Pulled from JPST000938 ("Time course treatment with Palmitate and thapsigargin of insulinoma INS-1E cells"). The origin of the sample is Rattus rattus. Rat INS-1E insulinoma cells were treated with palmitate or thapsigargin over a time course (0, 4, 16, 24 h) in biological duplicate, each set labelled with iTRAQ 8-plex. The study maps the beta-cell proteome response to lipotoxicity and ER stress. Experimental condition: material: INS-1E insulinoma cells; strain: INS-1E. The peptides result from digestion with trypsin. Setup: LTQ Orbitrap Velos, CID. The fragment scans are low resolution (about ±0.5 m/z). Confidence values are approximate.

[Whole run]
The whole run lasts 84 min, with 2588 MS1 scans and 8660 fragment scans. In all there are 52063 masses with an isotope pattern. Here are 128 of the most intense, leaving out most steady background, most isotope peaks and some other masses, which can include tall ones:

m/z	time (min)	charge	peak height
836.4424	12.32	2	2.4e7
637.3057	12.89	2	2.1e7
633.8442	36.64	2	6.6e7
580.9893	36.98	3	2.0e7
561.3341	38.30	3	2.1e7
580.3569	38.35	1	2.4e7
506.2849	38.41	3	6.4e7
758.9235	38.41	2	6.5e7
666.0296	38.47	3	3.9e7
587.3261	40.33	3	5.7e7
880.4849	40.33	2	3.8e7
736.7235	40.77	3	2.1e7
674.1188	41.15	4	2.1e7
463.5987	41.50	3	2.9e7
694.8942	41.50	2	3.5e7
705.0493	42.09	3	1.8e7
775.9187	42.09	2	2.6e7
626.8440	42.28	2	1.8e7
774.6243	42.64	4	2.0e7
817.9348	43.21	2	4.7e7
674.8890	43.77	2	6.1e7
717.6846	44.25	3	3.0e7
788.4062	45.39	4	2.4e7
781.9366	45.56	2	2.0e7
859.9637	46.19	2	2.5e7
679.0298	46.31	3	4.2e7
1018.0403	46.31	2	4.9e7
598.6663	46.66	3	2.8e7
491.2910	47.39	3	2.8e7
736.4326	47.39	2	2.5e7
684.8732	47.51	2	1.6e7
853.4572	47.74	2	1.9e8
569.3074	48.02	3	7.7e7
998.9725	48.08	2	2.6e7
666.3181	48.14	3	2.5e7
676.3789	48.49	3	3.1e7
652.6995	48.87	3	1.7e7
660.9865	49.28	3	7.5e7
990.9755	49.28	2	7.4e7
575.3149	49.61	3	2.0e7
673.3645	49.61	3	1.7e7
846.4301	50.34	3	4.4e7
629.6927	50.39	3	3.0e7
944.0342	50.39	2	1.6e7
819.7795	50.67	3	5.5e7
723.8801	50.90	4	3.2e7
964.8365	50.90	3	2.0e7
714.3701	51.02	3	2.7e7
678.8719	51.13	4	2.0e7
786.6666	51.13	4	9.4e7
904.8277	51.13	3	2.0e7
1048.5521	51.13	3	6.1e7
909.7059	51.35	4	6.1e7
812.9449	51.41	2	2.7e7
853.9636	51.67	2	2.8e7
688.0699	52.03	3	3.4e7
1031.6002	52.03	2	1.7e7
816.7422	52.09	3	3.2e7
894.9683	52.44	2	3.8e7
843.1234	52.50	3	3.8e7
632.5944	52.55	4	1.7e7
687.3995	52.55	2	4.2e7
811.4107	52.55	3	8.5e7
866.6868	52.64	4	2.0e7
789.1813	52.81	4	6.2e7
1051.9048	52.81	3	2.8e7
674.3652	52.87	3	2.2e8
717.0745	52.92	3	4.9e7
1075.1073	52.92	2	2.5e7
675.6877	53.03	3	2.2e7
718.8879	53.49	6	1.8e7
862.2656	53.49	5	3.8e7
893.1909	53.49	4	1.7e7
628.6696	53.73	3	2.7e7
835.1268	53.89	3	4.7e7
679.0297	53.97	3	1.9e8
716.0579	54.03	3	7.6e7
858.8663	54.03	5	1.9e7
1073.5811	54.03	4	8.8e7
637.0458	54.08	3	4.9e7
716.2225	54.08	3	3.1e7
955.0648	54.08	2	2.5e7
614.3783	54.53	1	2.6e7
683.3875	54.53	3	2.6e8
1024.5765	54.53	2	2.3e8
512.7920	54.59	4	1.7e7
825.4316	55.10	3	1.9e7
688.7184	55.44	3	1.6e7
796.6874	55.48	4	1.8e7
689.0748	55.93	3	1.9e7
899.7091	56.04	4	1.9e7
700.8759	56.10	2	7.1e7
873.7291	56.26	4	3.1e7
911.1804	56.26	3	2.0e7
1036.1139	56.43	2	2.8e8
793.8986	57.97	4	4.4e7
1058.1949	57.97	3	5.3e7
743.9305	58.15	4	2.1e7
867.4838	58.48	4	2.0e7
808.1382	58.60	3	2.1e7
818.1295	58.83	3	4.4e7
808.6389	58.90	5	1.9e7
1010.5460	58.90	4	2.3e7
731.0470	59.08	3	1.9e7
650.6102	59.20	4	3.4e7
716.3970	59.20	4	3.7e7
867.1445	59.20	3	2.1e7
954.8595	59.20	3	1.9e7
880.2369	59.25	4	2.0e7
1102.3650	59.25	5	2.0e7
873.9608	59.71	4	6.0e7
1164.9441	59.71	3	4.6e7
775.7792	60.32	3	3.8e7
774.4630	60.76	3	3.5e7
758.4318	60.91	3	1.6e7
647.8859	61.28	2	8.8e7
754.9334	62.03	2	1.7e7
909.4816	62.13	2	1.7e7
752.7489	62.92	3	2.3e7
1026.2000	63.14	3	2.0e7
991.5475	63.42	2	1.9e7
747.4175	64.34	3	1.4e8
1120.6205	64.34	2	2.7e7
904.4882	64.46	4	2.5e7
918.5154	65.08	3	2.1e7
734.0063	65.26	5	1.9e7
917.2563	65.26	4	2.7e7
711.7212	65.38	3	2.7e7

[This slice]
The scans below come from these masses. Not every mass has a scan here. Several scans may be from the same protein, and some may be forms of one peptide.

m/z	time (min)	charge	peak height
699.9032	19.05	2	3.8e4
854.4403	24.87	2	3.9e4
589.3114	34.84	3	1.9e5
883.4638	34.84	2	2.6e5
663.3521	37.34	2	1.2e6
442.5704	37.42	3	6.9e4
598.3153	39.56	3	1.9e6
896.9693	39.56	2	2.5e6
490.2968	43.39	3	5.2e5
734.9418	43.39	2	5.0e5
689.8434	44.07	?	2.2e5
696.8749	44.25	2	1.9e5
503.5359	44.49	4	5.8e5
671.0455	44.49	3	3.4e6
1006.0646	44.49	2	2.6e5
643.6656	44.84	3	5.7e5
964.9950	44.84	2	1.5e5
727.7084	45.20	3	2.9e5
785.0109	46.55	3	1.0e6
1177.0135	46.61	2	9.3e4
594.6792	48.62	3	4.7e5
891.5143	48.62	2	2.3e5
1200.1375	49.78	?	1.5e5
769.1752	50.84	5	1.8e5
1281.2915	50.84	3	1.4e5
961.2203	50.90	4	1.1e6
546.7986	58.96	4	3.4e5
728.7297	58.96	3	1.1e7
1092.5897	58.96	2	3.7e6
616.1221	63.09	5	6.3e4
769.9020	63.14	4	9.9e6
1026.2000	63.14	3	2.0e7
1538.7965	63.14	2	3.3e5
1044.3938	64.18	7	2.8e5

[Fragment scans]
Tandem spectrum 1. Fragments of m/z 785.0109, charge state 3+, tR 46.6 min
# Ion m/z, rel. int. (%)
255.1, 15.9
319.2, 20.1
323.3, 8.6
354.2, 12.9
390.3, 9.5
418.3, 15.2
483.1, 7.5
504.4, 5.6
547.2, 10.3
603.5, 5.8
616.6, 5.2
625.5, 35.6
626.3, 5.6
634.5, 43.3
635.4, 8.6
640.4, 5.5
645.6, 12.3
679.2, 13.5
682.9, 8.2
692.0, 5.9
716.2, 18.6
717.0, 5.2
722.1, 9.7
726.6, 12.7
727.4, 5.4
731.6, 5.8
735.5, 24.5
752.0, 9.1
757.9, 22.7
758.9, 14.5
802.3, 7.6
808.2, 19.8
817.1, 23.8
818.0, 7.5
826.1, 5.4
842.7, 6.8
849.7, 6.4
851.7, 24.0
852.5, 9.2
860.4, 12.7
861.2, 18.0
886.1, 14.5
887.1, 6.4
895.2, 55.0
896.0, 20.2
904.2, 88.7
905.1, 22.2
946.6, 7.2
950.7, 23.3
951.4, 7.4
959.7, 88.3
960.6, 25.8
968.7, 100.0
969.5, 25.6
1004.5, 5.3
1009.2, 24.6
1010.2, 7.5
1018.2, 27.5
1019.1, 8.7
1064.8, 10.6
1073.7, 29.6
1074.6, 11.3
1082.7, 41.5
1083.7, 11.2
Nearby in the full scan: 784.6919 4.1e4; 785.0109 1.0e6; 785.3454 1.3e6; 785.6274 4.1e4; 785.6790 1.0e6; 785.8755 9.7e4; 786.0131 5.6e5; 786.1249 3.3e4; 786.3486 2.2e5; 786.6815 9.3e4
Best candidate: [Acetyl]-M[Oxidation]EVESSYSDFISC[Carbamidomethyl]DRTGRR (confidence 99%)
Peak labels: b2 at 319.2 | y5^2+ at 323.3 | a3 at 390.3 | b3 at 418.3 | y8^2+ at 504.4 | b4 at 547.2 | y10-H2O^2+ at 625.5 | y10^2+ at 634.5 | y5 at 645.6 | y17^3+ at 679.2 | y11^2+ at 692.0 | y12^2+ at 735.5 | y13^2+ at 817.1 | y14^2+ at 860.4 | y15-H2O^2+ at 895.2 | y15^2+ at 904.2 | y16-H2O^2+ at 959.7 | y16^2+ at 968.7 | y17^2+ at 1018.2 | y18-H2O^2+ at 1073.7 | y18^2+ at 1082.7

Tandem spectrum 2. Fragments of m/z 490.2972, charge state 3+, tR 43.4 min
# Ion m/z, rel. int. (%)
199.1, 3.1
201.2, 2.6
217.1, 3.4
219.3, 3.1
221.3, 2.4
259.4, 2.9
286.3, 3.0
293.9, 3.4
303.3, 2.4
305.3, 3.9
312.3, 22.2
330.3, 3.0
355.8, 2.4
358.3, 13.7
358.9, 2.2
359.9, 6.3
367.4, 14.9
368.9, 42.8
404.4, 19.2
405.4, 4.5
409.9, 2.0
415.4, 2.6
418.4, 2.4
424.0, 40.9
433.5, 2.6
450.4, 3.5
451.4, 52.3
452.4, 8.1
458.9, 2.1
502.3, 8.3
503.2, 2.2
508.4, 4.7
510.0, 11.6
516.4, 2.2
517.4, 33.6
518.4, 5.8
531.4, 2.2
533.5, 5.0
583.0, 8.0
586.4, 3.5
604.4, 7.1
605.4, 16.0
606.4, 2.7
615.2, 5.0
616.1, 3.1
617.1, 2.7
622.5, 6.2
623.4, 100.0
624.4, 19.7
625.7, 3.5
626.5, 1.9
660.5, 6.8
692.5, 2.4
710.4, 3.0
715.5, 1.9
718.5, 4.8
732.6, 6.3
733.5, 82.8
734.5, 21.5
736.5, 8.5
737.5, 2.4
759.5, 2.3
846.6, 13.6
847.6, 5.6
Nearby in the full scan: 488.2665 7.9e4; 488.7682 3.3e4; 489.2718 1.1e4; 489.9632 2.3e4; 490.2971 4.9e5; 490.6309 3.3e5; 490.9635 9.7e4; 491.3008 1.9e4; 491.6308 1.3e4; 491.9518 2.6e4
Best candidate: [iTRAQ8plex]-LEIVSDGK[iTRAQ8plex] (confidence 98%)
Peak labels: y3^2+ at 312.3 | y4^2+ at 355.8 | b1 at 418.4 | b5^2+ at 424.0 | y1 at 451.4 | y1 iso1 at 452.4 | y2 at 508.4 | b7^2+ at 510.0 | y7-H2O^2+ at 517.4 | y3-H2O at 605.4 | y3 at 623.4 | y3 iso1 at 624.4 | b3 at 660.5 | y4 at 710.4 | b4 at 759.5 | b5 at 846.6 | b5 iso1 at 847.6

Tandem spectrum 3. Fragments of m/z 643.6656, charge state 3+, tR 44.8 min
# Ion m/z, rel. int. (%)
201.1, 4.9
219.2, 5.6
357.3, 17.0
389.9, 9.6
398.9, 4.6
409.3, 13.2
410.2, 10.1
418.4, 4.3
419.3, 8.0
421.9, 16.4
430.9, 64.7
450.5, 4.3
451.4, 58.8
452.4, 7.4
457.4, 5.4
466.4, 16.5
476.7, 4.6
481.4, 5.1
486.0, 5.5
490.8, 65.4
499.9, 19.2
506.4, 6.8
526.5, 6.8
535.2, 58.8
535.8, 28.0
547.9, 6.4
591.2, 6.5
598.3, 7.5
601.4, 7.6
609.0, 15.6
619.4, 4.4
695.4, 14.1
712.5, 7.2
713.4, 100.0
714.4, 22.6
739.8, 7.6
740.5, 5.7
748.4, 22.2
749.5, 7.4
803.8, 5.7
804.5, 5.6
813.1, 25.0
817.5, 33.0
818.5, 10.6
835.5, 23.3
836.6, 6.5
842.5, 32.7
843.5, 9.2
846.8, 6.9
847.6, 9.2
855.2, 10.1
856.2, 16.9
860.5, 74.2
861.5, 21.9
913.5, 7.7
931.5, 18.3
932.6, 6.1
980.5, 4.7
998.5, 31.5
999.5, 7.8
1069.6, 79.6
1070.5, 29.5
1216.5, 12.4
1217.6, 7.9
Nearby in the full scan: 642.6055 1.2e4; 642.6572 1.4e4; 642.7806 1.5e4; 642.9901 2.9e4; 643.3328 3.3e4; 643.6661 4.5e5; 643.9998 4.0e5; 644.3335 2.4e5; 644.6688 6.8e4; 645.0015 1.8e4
Best candidate: [iTRAQ8plex]-NSLESYAFN[Deamidated]M[Oxidation]K[iTRAQ8plex] (confidence 99%)
Peak labels: y3^2+ at 357.3 | b5-H2O^2+ at 409.3 | b5^2+ at 418.4 | b1 at 419.3 | y4^2+ at 430.9 | y1 at 451.4 | y1 iso1 at 452.4 | y5^2+ at 466.4 | b6-H2O^2+ at 490.8 | b6^2+ at 499.9 | b2 at 506.4 | b7-H2O^2+ at 526.5 | b7^2+ at 535.2 | y6^2+ at 547.9 | y2 at 598.3 | b3-H2O at 601.4 | b8^2+ at 609.0 | b3 at 619.4 | y3-H2O at 695.4 | y9^2+ at 712.5 | y3 at 713.4 | y3 iso1 at 714.4 | b4 at 748.4 | b4 iso1 at 749.5 | b5-H2O at 817.5 | b5-H2O iso1 at 818.5 | b5 at 835.5 | b5 iso1 at 836.6 | y4-H2O at 842.5 | y4-H2O iso1 at 843.5 | y4 at 860.5 | y4 iso1 at 861.5 | y5 at 931.5 | y5 iso1 at 932.6 | b6-H2O at 980.5 | b6 at 998.5 | b6 iso1 at 999.5 | b7 at 1069.6 | b7 iso1 at 1070.5

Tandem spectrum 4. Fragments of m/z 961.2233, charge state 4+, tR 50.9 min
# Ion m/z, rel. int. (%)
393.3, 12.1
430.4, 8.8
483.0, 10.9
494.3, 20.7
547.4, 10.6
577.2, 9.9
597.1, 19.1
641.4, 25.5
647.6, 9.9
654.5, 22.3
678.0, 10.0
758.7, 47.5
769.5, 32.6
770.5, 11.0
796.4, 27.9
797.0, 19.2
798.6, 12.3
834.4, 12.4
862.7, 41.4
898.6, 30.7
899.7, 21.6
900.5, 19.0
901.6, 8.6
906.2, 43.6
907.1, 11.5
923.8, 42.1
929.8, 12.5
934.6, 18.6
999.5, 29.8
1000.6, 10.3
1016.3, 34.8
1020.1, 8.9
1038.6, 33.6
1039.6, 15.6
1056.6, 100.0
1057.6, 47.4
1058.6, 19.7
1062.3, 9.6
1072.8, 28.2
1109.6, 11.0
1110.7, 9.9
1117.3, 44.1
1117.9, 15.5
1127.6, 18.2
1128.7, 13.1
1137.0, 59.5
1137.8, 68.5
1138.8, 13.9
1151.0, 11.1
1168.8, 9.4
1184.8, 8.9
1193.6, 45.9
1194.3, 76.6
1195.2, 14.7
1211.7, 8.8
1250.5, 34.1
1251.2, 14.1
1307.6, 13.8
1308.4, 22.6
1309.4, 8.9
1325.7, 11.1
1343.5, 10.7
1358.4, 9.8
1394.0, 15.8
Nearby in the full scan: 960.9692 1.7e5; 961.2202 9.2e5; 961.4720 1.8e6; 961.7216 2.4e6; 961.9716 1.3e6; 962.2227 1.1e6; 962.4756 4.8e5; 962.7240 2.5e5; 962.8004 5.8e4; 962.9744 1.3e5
Best candidate: [iTRAQ8plex]-K[iTRAQ8plex]QVEVDC[Carbamidomethyl]QQC[Carbamidomethyl]M[Oxidation]LEILDTAGTEQFTAM[Oxidation]R (confidence 99%)
Peak labels: y3 at 393.3 | b3^2+ at 483.0 | y4 at 494.3 | b4^2+ at 547.4 | b5^2+ at 597.1 | y5 at 641.4 | b6^2+ at 654.5 | y6 at 769.5 | y6 iso1 at 770.5 | b8^2+ at 798.6 | b9^2+ at 862.7 | y7 at 898.6 | y7 iso1 at 899.7 | y8 at 999.5 | y8 iso1 at 1000.6 | b11^2+ at 1016.3 | y9-H2O at 1038.6 | y9 at 1056.6 | y9 iso1 at 1057.6 | b12^2+ at 1072.8 | y10 at 1127.6 | y10 iso1 at 1128.7 | b13^2+ at 1137.0 | b14-H2O^2+ at 1184.8 | b14^2+ at 1193.6 | y11-NH3 at 1211.7 | b15^2+ at 1250.5 | y22^2+ or y12-H2O at 1325.7 | b17^2+ at 1358.4 | b18^2+ at 1394.0

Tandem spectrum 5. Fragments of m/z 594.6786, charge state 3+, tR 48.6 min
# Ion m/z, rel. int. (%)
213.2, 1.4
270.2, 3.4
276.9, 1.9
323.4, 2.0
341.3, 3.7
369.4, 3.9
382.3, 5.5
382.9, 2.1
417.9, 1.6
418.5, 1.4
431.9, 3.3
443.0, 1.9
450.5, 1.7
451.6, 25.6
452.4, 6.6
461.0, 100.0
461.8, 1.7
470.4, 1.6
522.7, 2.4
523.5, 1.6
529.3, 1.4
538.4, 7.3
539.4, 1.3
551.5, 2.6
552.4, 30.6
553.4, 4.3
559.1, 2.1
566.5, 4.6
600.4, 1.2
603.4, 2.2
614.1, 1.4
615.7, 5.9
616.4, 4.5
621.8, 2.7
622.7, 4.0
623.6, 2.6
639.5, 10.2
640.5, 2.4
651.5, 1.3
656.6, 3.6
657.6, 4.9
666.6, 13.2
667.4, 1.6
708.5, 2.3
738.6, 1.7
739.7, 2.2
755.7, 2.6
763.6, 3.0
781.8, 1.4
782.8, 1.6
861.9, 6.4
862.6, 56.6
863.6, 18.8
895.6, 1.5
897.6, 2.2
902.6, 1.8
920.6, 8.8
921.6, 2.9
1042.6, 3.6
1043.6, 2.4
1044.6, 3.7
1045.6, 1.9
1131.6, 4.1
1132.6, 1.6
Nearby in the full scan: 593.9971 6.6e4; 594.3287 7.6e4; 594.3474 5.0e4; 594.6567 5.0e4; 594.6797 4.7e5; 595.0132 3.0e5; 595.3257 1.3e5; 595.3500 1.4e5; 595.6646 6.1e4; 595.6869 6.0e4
Best candidate: [iTRAQ8plex]-VFDPVPDGVTK[iTRAQ8plex] (confidence 99%)
Peak labels: b5^2+ at 431.9 | y1 at 451.6 | y1 iso1 at 452.4 | y6^2+ at 461.0 | b2 at 551.5 | y2 at 552.4 | y2 iso1 at 553.4 | y8^2+ at 559.1 | b8^2+ at 566.5 | b10^2+ or b3 at 666.6 | y4 at 708.5 | b4 at 763.6 | b5 at 862.6 | b5 iso1 at 863.6 | y6 at 920.6 | y6 iso1 at 921.6 | b8 at 1131.6 | b8 iso1 at 1132.6

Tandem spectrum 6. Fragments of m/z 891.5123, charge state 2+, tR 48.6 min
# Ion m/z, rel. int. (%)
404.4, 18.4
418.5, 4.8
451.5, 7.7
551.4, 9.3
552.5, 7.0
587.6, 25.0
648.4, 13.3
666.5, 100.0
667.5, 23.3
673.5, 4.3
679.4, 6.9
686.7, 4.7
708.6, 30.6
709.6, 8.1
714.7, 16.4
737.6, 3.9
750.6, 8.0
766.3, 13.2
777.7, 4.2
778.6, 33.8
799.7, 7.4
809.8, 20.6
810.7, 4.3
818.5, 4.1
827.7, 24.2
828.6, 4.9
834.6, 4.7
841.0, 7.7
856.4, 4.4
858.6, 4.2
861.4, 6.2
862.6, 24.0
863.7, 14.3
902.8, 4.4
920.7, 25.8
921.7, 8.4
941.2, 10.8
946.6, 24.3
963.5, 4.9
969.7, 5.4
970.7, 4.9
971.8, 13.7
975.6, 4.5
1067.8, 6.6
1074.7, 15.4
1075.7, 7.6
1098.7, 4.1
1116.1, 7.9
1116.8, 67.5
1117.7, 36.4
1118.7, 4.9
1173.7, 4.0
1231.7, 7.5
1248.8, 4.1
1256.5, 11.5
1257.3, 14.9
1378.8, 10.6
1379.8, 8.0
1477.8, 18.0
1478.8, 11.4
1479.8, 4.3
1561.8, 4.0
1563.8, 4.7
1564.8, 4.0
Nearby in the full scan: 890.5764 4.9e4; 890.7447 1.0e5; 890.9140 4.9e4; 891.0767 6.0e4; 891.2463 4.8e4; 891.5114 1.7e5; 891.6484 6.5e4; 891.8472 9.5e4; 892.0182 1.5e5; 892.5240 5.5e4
Same neutral mass as scan 5, in a different charge state and at about the same time. The peaks in common include that scan's b2, b5, y1, y2, y4 and y6.
Best candidate: [iTRAQ8plex]-VFDPVPDGVTK[iTRAQ8plex] (confidence 99%)
Peak labels: b1 at 404.4 | y1 at 451.5 | b2 at 551.4 | y2 at 552.5 | b3-H2O at 648.4 | b3 at 666.5 | b3 iso1 at 667.5 | y4 at 708.6 | y4 iso1 at 709.6 | a5 at 834.6 | b5 at 862.6 | b5 iso1 at 863.7 | y6 at 920.7 | y6 iso1 at 921.7 | b7 at 1074.7 | b7 iso1 at 1075.7 | y8-H2O at 1098.7 | y8 at 1116.8 | y8 iso1 at 1117.7 | y9 at 1231.7 | y10 at 1378.8 | y10 iso1 at 1379.8

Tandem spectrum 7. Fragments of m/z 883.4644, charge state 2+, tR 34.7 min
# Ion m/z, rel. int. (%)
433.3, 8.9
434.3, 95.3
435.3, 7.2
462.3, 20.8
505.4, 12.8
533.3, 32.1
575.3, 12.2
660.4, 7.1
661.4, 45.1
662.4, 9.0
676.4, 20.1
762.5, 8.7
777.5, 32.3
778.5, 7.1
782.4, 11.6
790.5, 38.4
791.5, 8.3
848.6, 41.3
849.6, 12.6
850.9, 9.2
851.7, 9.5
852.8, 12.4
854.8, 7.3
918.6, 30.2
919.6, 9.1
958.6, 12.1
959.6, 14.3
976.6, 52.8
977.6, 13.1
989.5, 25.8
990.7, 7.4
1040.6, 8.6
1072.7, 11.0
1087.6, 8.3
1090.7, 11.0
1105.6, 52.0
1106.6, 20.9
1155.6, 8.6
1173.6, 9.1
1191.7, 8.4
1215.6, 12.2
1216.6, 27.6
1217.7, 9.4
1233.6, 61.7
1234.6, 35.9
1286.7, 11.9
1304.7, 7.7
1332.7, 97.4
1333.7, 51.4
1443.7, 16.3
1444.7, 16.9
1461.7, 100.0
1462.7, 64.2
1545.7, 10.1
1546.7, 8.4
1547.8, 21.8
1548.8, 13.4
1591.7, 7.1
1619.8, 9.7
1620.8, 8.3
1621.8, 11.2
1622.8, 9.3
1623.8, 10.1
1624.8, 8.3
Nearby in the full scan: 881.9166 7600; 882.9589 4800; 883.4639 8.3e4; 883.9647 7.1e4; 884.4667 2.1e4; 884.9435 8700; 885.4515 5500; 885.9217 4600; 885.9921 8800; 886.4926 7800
Best candidate: [iTRAQ8plex]-EVQEQATTLGTER (confidence 99%)
Peak labels: b1 at 434.3 | b1 iso1 at 435.3 | y4 at 462.3 | a2 at 505.4 | b2 at 533.3 | y5 at 575.3 | b3 at 661.4 | b3 iso1 at 662.4 | y6 at 676.4 | a4 at 762.5 | y7 at 777.5 | y7 iso1 at 778.5 | b4 at 790.5 | b4 iso1 at 791.5 | y8 at 848.6 | y8 iso1 at 849.6 | b5 at 918.6 | b5 iso1 at 919.6 | y9-H2O at 958.6 | y9 at 976.6 | y9 iso1 at 977.6 | b6 at 989.5 | b6 iso1 at 990.7 | b7-H2O at 1072.7 | y10-H2O at 1087.6 | b7 at 1090.7 | y10 at 1105.6 | y10 iso1 at 1106.6 | b8-H2O at 1173.6 | b8 at 1191.7 | y11-H2O at 1215.6 | y11-NH3 at 1216.6 | y11-NH3 iso1 at 1217.7 | y11 at 1233.6 | y11 iso1 at 1234.6 | b9-H2O at 1286.7 | b9 at 1304.7 | y12 at 1332.7 | y12 iso1 at 1333.7 | b12 at 1591.7

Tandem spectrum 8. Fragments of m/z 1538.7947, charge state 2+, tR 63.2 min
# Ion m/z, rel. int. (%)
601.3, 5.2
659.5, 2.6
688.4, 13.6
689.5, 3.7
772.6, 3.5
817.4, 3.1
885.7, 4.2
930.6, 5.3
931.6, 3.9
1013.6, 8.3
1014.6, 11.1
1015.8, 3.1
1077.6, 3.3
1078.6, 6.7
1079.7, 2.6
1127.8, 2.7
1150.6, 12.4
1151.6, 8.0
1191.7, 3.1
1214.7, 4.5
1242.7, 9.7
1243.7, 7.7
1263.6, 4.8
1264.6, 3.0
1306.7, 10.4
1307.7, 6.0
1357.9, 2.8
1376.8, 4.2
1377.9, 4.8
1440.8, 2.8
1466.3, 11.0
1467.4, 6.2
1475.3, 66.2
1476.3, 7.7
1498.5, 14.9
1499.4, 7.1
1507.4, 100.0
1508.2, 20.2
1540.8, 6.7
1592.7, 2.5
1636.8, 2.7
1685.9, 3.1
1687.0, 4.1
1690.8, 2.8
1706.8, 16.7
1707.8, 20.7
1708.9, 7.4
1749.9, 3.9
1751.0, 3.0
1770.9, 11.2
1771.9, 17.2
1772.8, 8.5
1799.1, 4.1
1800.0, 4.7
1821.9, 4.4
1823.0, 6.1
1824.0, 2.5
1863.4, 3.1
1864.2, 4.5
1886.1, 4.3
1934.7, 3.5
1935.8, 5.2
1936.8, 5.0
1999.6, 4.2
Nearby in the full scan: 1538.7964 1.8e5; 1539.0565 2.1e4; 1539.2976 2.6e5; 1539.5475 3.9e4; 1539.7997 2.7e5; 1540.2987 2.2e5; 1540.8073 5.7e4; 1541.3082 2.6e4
Best candidate: [iTRAQ8plex]-ITGM[Oxidation]LLEIDNSELLHM[Oxidation]LESPESLR (confidence 99%)
Peak labels: y5 at 601.3 | y6 at 688.4 | y6 iso1 at 689.5 | y7 at 817.4 | y8 at 930.6 | y9 at 1077.6 | b7 at 1078.6 | b7 iso1 at 1079.7 | b8 at 1191.7 | y10 at 1214.7 | b9 at 1306.7 | b9 iso1 at 1307.7 | y12 at 1440.8 | b12 at 1636.8 | b13 at 1749.9 | b13 iso1 at 1751.0 | y15 at 1770.9 | y16 at 1886.1

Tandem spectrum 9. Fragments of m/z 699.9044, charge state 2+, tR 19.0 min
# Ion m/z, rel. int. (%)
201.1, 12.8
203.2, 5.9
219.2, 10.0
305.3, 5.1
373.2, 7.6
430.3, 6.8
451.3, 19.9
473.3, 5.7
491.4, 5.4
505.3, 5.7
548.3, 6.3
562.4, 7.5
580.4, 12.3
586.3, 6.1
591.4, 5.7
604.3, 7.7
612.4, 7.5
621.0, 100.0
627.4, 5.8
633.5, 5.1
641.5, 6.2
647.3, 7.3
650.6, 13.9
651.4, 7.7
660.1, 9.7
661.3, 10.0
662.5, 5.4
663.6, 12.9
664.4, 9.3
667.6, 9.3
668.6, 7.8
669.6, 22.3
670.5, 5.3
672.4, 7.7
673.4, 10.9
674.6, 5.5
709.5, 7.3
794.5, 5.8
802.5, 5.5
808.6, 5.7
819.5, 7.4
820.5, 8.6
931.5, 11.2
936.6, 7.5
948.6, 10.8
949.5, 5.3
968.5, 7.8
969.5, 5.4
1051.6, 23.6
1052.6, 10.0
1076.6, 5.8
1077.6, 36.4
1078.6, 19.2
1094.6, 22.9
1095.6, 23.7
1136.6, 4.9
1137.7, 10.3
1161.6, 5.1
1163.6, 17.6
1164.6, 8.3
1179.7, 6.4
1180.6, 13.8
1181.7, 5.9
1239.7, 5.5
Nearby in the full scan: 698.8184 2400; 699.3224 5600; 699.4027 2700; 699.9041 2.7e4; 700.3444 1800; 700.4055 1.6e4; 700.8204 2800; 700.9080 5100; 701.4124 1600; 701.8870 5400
Best candidate: [iTRAQ8plex]-ATRGEEK[iTRAQ8plex] (confidence 30%); else [iTRAQ8plex]-LSNAEEK[iTRAQ8plex] (confidence 10%); else [iTRAQ8plex]-ASPTASEK[iTRAQ8plex] (confidence 5%)
Peak labels for the first candidate: y1 at 451.3 | y2-H2O at 562.4 | y2 at 580.4 | b3 at 633.5 | a4 at 662.5 | b4-H2O at 672.4 | b4-NH3 at 673.4 | b4-NH3 iso1 at 674.6 | y3 at 709.5 | b5-NH3 at 802.5 | b5 at 819.5 | b6-NH3 at 931.5 | b6 at 948.6 | b6 iso1 at 949.5

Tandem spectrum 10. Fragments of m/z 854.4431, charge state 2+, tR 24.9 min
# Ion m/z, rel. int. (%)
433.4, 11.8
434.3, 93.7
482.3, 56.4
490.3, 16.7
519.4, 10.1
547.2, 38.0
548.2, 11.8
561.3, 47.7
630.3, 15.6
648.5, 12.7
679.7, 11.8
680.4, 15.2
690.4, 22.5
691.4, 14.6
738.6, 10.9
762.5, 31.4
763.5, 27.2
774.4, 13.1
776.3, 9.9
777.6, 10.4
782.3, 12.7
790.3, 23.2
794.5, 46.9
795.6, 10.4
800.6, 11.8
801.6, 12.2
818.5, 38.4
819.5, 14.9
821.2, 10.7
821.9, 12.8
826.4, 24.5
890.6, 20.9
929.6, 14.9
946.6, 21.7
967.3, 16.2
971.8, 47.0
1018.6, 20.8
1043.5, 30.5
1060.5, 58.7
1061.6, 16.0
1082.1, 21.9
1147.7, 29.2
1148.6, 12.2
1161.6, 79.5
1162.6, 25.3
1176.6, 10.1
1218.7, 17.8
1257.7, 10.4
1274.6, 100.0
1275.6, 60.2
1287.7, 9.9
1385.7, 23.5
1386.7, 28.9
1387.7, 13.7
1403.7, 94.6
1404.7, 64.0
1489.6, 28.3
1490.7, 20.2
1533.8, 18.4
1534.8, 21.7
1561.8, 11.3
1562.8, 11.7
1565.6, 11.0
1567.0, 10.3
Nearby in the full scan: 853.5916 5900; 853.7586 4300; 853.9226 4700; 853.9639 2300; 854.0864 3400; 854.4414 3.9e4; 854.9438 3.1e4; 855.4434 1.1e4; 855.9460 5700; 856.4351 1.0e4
Best candidate: [iTRAQ8plex]-ELTNQQEASVER (confidence 99%)
Peak labels: b1 at 434.3 | y4 at 490.3 | a2 at 519.4 | b2 at 547.2 | b2 iso1 at 548.2 | y5 at 561.3 | b3-H2O at 630.3 | b3 at 648.5 | y6 at 690.4 | b4 at 762.5 | y7 at 818.5 | y7 iso1 at 819.5 | b5 at 890.6 | y8 at 946.6 | b6 at 1018.6 | y9 at 1060.5 | y9 iso1 at 1061.6 | b7 at 1147.7 | b7 iso1 at 1148.6 | y10 at 1161.6 | y10 iso1 at 1162.6 | b8 at 1218.7 | y11-NH3 at 1257.7 | y11 at 1274.6 | y11 iso1 at 1275.6 | b9-H2O at 1287.7 | b10-H2O at 1386.7 | b11 at 1533.8 | b11 iso1 at 1534.8

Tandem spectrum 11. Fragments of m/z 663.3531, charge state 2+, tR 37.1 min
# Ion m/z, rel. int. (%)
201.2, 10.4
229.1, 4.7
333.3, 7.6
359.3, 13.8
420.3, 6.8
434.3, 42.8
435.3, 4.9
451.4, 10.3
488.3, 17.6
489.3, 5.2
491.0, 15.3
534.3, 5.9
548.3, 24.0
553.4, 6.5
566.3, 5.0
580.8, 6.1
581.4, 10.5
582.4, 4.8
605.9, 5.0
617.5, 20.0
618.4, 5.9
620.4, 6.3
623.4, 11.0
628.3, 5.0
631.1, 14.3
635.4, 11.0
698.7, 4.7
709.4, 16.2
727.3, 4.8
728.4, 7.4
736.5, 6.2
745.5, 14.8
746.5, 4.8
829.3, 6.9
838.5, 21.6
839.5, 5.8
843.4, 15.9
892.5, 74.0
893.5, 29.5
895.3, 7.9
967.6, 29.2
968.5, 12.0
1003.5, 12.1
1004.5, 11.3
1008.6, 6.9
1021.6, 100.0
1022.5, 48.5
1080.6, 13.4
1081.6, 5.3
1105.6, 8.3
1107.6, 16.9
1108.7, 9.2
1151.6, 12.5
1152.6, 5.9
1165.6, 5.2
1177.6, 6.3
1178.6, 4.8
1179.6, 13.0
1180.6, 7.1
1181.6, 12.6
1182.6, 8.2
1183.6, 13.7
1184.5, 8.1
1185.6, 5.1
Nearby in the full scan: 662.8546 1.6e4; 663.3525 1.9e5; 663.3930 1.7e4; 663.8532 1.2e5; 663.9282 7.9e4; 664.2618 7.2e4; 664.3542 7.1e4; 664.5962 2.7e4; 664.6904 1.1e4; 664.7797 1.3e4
Best candidate: [iTRAQ8plex]-EFQEEIAR (confidence 99%)
Peak labels: y2-NH3 at 229.1 | y3 at 359.3 | b1 at 434.3 | b1 iso1 at 435.3 | y4 at 488.3 | y4 iso1 at 489.3 | a2 at 553.4 | b2 at 581.4 | b2 iso1 at 582.4 | y5 at 617.5 | y5 iso1 at 618.4 | b3 at 709.4 | y6-NH3 at 728.4 | y6 at 745.5 | y6 iso1 at 746.5 | b4 at 838.5 | b4 iso1 at 839.5 | y7 at 892.5 | y7 iso1 at 893.5 | b5 at 967.6 | b5 iso1 at 968.5 | b6 at 1080.6 | b6 iso1 at 1081.6 | b7 at 1151.6 | b7 iso1 at 1152.6

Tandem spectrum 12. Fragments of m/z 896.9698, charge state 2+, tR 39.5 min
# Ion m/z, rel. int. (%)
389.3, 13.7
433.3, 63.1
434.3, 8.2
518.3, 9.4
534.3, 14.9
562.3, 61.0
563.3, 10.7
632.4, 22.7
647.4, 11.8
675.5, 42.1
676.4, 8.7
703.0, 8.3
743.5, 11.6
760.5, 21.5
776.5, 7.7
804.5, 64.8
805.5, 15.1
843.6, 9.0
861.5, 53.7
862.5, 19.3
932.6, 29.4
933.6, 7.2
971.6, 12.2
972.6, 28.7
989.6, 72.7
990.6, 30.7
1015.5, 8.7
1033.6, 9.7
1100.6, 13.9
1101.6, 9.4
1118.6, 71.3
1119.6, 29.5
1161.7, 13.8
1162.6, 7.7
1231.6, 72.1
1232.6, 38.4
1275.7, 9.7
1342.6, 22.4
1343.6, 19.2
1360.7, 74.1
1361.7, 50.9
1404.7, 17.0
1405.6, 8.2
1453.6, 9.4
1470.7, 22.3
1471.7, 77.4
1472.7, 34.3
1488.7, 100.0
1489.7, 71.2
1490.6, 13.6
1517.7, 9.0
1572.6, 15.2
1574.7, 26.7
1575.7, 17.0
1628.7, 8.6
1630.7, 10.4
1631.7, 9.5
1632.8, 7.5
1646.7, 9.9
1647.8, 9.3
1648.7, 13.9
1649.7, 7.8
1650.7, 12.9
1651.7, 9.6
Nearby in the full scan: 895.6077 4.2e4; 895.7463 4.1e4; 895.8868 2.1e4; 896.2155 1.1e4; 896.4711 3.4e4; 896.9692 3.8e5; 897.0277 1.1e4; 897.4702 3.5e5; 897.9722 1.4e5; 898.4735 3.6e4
Best candidate: [iTRAQ8plex]-QELEQTQNELTR (confidence 99%)
Peak labels: y3 at 389.3 | b1 at 433.3 | b1 iso1 at 434.3 | y4 at 518.3 | a2 at 534.3 | b2 at 562.3 | b2 iso1 at 563.3 | y5 at 632.4 | a3 at 647.4 | b3 at 675.5 | b3 iso1 at 676.4 | y6-NH3 at 743.5 | y6 at 760.5 | a4 at 776.5 | b4 at 804.5 | b4 iso1 at 805.5 | y7 at 861.5 | y7 iso1 at 862.5 | b5 at 932.6 | b5 iso1 at 933.6 | y8-H2O at 971.6 | y8-NH3 at 972.6 | y8 at 989.6 | y8 iso1 at 990.6 | b6-H2O at 1015.5 | b6 at 1033.6 | y9-H2O at 1100.6 | y9 at 1118.6 | y9 iso1 at 1119.6 | b7 at 1161.7 | b7 iso1 at 1162.6 | y10 at 1231.6 | y10 iso1 at 1232.6 | b8 at 1275.7 | y11 at 1360.7 | y11 iso1 at 1361.7 | b9 at 1404.7 | b9 iso1 at 1405.6 | b10 at 1517.7

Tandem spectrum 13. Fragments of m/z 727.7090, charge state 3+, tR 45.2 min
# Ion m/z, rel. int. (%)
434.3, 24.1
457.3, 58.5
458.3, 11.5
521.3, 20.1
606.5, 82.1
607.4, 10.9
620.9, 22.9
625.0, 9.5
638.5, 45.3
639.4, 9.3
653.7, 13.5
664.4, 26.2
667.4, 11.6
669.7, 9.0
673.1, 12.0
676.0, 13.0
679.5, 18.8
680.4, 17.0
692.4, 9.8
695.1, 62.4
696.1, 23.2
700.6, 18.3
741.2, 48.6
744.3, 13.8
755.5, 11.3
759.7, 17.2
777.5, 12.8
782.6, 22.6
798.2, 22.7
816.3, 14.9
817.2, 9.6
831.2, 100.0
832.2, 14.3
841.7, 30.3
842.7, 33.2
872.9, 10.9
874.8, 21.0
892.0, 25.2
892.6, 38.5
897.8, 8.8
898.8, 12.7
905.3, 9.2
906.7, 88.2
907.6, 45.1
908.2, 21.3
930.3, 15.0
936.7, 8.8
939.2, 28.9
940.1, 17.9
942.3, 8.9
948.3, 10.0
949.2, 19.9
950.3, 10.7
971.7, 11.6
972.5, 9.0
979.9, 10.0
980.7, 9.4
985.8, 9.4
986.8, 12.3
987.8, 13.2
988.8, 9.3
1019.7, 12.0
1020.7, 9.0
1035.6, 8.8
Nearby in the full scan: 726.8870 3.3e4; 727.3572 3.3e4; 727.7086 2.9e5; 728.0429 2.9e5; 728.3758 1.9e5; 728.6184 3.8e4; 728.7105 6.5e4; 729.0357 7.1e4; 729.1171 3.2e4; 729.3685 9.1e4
Best candidate: [iTRAQ8plex]-ETELELREQLDM[Oxidation]AGAR (confidence 80%)
Peak labels: b1 at 434.3 | y5 at 521.3 | y11^2+ at 638.5 | b3 at 664.4 | y13^2+ at 759.7 | b4 at 777.5 | b11^2+ at 831.2 | y15^2+ at 874.8 | b5 at 906.7 | b5 iso1 at 907.6 | b6 at 1019.7 | b6 iso1 at 1020.7

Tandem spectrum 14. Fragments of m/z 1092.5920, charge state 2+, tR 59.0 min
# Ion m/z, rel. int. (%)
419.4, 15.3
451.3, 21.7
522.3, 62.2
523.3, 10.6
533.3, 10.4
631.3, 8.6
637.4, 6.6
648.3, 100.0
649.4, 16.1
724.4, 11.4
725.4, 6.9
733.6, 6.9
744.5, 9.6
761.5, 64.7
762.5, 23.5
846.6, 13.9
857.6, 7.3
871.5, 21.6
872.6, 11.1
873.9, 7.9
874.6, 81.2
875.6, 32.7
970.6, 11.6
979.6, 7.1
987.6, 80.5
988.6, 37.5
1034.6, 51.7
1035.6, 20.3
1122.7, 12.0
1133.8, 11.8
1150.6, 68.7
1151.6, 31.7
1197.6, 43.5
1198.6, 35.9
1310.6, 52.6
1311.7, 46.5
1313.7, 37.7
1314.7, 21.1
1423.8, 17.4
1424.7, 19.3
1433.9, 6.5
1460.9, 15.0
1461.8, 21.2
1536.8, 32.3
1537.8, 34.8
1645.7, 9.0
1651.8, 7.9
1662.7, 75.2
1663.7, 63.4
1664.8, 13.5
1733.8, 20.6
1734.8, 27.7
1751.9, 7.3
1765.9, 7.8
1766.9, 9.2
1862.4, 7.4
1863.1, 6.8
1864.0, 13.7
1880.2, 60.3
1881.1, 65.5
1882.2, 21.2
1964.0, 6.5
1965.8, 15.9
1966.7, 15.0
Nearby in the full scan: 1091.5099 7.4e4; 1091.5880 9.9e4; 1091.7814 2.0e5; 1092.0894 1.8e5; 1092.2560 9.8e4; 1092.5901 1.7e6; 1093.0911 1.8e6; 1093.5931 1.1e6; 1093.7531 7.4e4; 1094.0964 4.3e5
Best candidate: [iTRAQ8plex]-NNDLILYYFSDAK[iTRAQ8plex] (confidence 99%)
Peak labels: b1 at 419.4 | y1 at 451.3 | y2 at 522.3 | y2 iso1 at 523.3 | b2 at 533.3 | b3-NH3 at 631.3 | y3 at 637.4 | b3 at 648.3 | b3 iso1 at 649.4 | y4 at 724.4 | y4 iso1 at 725.4 | a4 at 733.6 | b4-NH3 at 744.5 | b4 at 761.5 | b4 iso1 at 762.5 | a5 at 846.6 | b5-NH3 at 857.6 | y5 at 871.5 | y5 iso1 at 872.6 | b5 at 874.6 | b5 iso1 at 875.6 | b6-NH3 at 970.6 | b6 at 987.6 | b6 iso1 at 988.6 | y6 at 1034.6 | y6 iso1 at 1035.6 | a7 at 1122.7 | b7 at 1150.6 | b7 iso1 at 1151.6 | y7 at 1197.6 | y7 iso1 at 1198.6 | y8 at 1310.6 | y8 iso1 at 1311.7 | b8 at 1313.7 | b8 iso1 at 1314.7 | y9 at 1423.8 | y9 iso1 at 1424.7 | b9 at 1460.9 | y10 at 1536.8 | y10 iso1 at 1537.8 | b11-NH3 at 1645.7 | y11 at 1651.8 | b11 at 1662.7 | b11 iso1 at 1663.7 | b12 at 1733.8 | y12 at 1765.9 | y12 iso1 at 1766.9

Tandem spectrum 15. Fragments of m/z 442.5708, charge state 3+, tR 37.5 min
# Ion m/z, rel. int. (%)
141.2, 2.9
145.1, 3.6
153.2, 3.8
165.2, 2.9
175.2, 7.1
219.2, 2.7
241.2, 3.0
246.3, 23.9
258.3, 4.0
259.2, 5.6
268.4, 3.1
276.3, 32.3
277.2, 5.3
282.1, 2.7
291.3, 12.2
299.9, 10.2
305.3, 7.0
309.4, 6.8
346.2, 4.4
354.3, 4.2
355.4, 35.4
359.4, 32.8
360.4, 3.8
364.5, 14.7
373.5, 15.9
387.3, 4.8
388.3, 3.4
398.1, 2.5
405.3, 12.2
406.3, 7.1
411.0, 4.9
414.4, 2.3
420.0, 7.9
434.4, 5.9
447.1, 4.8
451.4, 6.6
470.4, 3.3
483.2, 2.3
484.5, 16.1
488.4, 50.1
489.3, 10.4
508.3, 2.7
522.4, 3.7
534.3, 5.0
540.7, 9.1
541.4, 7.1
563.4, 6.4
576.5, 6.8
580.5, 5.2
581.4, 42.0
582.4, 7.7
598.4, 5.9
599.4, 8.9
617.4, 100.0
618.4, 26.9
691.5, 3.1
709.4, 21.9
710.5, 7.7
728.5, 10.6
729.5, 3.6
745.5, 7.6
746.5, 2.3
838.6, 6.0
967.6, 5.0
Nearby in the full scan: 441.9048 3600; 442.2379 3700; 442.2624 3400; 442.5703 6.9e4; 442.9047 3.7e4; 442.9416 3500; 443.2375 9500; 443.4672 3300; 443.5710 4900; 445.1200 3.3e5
Same neutral mass as scan 11, in a different charge state and at about the same time. Recurring here: scan 11's b2, b3, b4, b5, y3, y4, y5 and y6.
Best candidate: [iTRAQ8plex]-EFQEEIAR (confidence 99%)
Peak labels: y1 at 175.2 | y2 at 246.3 | b2^2+ at 291.3 | y5^2+ at 309.4 | b3^2+ at 355.4 | y3 at 359.4 | y3 iso1 at 360.4 | y6-H2O^2+ at 364.5 | y6^2+ at 373.5 | b1 at 434.4 | y4-H2O at 470.4 | b5^2+ at 484.5 | y4 at 488.4 | y4 iso1 at 489.3 | b6^2+ at 540.7 | b2-H2O at 563.4 | b7^2+ at 576.5 | b2 at 581.4 | b2 iso1 at 582.4 | y5-H2O at 599.4 | y5 at 617.4 | y5 iso1 at 618.4 | b3-H2O at 691.5 | b3 at 709.4 | b3 iso1 at 710.5 | y6-NH3 at 728.5 | y6-NH3 iso1 at 729.5 | y6 at 745.5 | y6 iso1 at 746.5 | b4 at 838.6 | b5 at 967.6

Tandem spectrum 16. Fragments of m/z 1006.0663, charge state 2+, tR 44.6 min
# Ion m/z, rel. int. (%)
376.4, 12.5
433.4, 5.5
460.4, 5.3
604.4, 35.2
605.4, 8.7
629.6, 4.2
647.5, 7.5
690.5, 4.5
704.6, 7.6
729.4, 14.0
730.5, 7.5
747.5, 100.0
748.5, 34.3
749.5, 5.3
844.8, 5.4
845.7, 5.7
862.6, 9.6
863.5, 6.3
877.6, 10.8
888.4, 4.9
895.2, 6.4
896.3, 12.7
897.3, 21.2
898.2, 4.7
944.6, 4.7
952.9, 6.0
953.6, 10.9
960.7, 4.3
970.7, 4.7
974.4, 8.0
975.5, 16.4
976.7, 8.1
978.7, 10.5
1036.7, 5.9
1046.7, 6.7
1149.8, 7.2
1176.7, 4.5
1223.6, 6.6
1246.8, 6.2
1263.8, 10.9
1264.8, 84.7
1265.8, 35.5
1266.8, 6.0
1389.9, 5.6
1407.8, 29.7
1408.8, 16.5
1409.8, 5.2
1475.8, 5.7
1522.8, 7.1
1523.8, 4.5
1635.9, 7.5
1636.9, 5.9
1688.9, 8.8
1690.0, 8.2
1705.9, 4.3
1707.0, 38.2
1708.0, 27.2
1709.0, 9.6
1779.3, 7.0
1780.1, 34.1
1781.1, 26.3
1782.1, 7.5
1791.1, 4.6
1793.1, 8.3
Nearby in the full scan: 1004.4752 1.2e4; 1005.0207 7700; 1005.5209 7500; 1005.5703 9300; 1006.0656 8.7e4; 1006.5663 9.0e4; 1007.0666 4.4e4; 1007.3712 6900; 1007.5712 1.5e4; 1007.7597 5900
Best candidate: [iTRAQ8plex]-ALDK[iTRAQ8plex]LDGTEIN[Deamidated]GR (confidence 95%)
Peak labels: b1 at 376.4 | y4 at 460.4 | b3 at 604.4 | b3 iso1 at 605.4 | y6 at 690.5 | y10^2+ at 704.6 | y7-H2O at 729.4 | y7 at 747.5 | y7 iso1 at 748.5 | y8 at 862.6 | y8 iso1 at 863.5 | y9 at 975.5 | b4 at 1036.7 | b5 at 1149.8 | b6-H2O at 1246.8 | b6 at 1264.8 | b6 iso1 at 1265.8 | y10-H2O at 1389.9 | y10 at 1407.8 | y10 iso1 at 1408.8 | y11 at 1522.8 | y11 iso1 at 1523.8 | y12 at 1635.9 | y12 iso1 at 1636.9 | b11 at 1780.1 | b11 iso1 at 1781.1

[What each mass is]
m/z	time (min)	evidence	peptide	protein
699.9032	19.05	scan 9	[iTRAQ8plex]-ATRGEEK[iTRAQ8plex] (only a guess)	-
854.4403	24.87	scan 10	[iTRAQ8plex]-ELTNQQEASVER	Dctn1
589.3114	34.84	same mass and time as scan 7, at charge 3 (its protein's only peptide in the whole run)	[iTRAQ8plex]-EVQEQATTLGTER	Kifc1 (rests on one peptide)
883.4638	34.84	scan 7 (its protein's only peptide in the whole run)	[iTRAQ8plex]-EVQEQATTLGTER	Kifc1 (rests on one peptide)
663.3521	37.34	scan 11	[iTRAQ8plex]-EFQEEIAR	Kif3c
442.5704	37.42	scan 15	[iTRAQ8plex]-EFQEEIAR	Kif3c
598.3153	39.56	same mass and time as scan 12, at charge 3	[iTRAQ8plex]-QELEQTQNELTR	a variant or close relative of Kif3c
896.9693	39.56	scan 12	[iTRAQ8plex]-QELEQTQNELTR	a variant or close relative of Kif3c
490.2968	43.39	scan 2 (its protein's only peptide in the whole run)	[iTRAQ8plex]-LEIVSDGK[iTRAQ8plex]	Gria1 (rests on one peptide)
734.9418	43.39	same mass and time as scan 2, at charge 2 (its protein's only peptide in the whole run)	[iTRAQ8plex]-LEIVSDGK[iTRAQ8plex]	Gria1 (rests on one peptide)
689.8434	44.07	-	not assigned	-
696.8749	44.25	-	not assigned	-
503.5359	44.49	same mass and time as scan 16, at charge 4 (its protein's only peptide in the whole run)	[iTRAQ8plex]-ALDK[iTRAQ8plex]LDGTEIN[Deamidated]GR	Srsf6 (rests on one peptide)
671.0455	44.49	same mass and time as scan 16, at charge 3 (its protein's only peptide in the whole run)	[iTRAQ8plex]-ALDK[iTRAQ8plex]LDGTEIN[Deamidated]GR	Srsf6 (rests on one peptide)
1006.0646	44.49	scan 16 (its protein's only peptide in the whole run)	[iTRAQ8plex]-ALDK[iTRAQ8plex]LDGTEIN[Deamidated]GR	Srsf6 (rests on one peptide)
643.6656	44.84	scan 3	[iTRAQ8plex]-NSLESYAFN[Deamidated]M[Oxidation]K[iTRAQ8plex]	Hspa8
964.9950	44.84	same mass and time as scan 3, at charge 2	[iTRAQ8plex]-NSLESYAFN[Deamidated]M[Oxidation]K[iTRAQ8plex]	Hspa8
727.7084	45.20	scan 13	[iTRAQ8plex]-ETELELREQLDM[Oxidation]AGAR (uncertain)	Dctn1, if the peptide is right
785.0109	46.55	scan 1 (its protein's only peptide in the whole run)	[Acetyl]-M[Oxidation]EVESSYSDFISC[Carbamidomethyl]DRTGRR	Pkig (rests on one peptide)
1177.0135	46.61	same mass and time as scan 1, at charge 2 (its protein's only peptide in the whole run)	[Acetyl]-M[Oxidation]EVESSYSDFISC[Carbamidomethyl]DRTGRR	Pkig (rests on one peptide)
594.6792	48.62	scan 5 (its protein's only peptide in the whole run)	[iTRAQ8plex]-VFDPVPDGVTK[iTRAQ8plex]	Dhx9 (rests on one peptide)
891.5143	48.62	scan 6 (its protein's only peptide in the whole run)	[iTRAQ8plex]-VFDPVPDGVTK[iTRAQ8plex]	Dhx9 (rests on one peptide)
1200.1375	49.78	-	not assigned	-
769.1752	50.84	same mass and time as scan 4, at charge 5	[iTRAQ8plex]-K[iTRAQ8plex]QVEVDC[Carbamidomethyl]QQC[Carbamidomethyl]M[Oxidation]LEILDTAGTEQFTAM[Oxidation]R	Rap1a
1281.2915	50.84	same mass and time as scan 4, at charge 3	[iTRAQ8plex]-K[iTRAQ8plex]QVEVDC[Carbamidomethyl]QQC[Carbamidomethyl]M[Oxidation]LEILDTAGTEQFTAM[Oxidation]R	Rap1a
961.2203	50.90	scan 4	[iTRAQ8plex]-K[iTRAQ8plex]QVEVDC[Carbamidomethyl]QQC[Carbamidomethyl]M[Oxidation]LEILDTAGTEQFTAM[Oxidation]R	Rap1a
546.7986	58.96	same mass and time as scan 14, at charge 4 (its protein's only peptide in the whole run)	[iTRAQ8plex]-NNDLILYYFSDAK[iTRAQ8plex]	Acsl5 (rests on one peptide)
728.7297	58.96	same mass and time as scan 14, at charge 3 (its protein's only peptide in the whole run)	[iTRAQ8plex]-NNDLILYYFSDAK[iTRAQ8plex]	Acsl5 (rests on one peptide)
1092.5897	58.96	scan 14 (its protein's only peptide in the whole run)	[iTRAQ8plex]-NNDLILYYFSDAK[iTRAQ8plex]	Acsl5 (rests on one peptide)
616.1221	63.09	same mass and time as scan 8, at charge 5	[iTRAQ8plex]-ITGM[Oxidation]LLEIDNSELLHM[Oxidation]LESPESLR	Pabpc1
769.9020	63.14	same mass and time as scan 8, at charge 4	[iTRAQ8plex]-ITGM[Oxidation]LLEIDNSELLHM[Oxidation]LESPESLR	Pabpc1
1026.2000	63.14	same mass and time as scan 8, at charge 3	[iTRAQ8plex]-ITGM[Oxidation]LLEIDNSELLHM[Oxidation]LESPESLR	Pabpc1
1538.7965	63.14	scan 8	[iTRAQ8plex]-ITGM[Oxidation]LLEIDNSELLHM[Oxidation]LESPESLR	Pabpc1
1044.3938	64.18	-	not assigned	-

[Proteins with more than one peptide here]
- Scans 11, 12 and 15: 2 peptides of Kinesin-like protein KIF3C (Kif3c, O55165, Rattus norvegicus) or of its close relatives.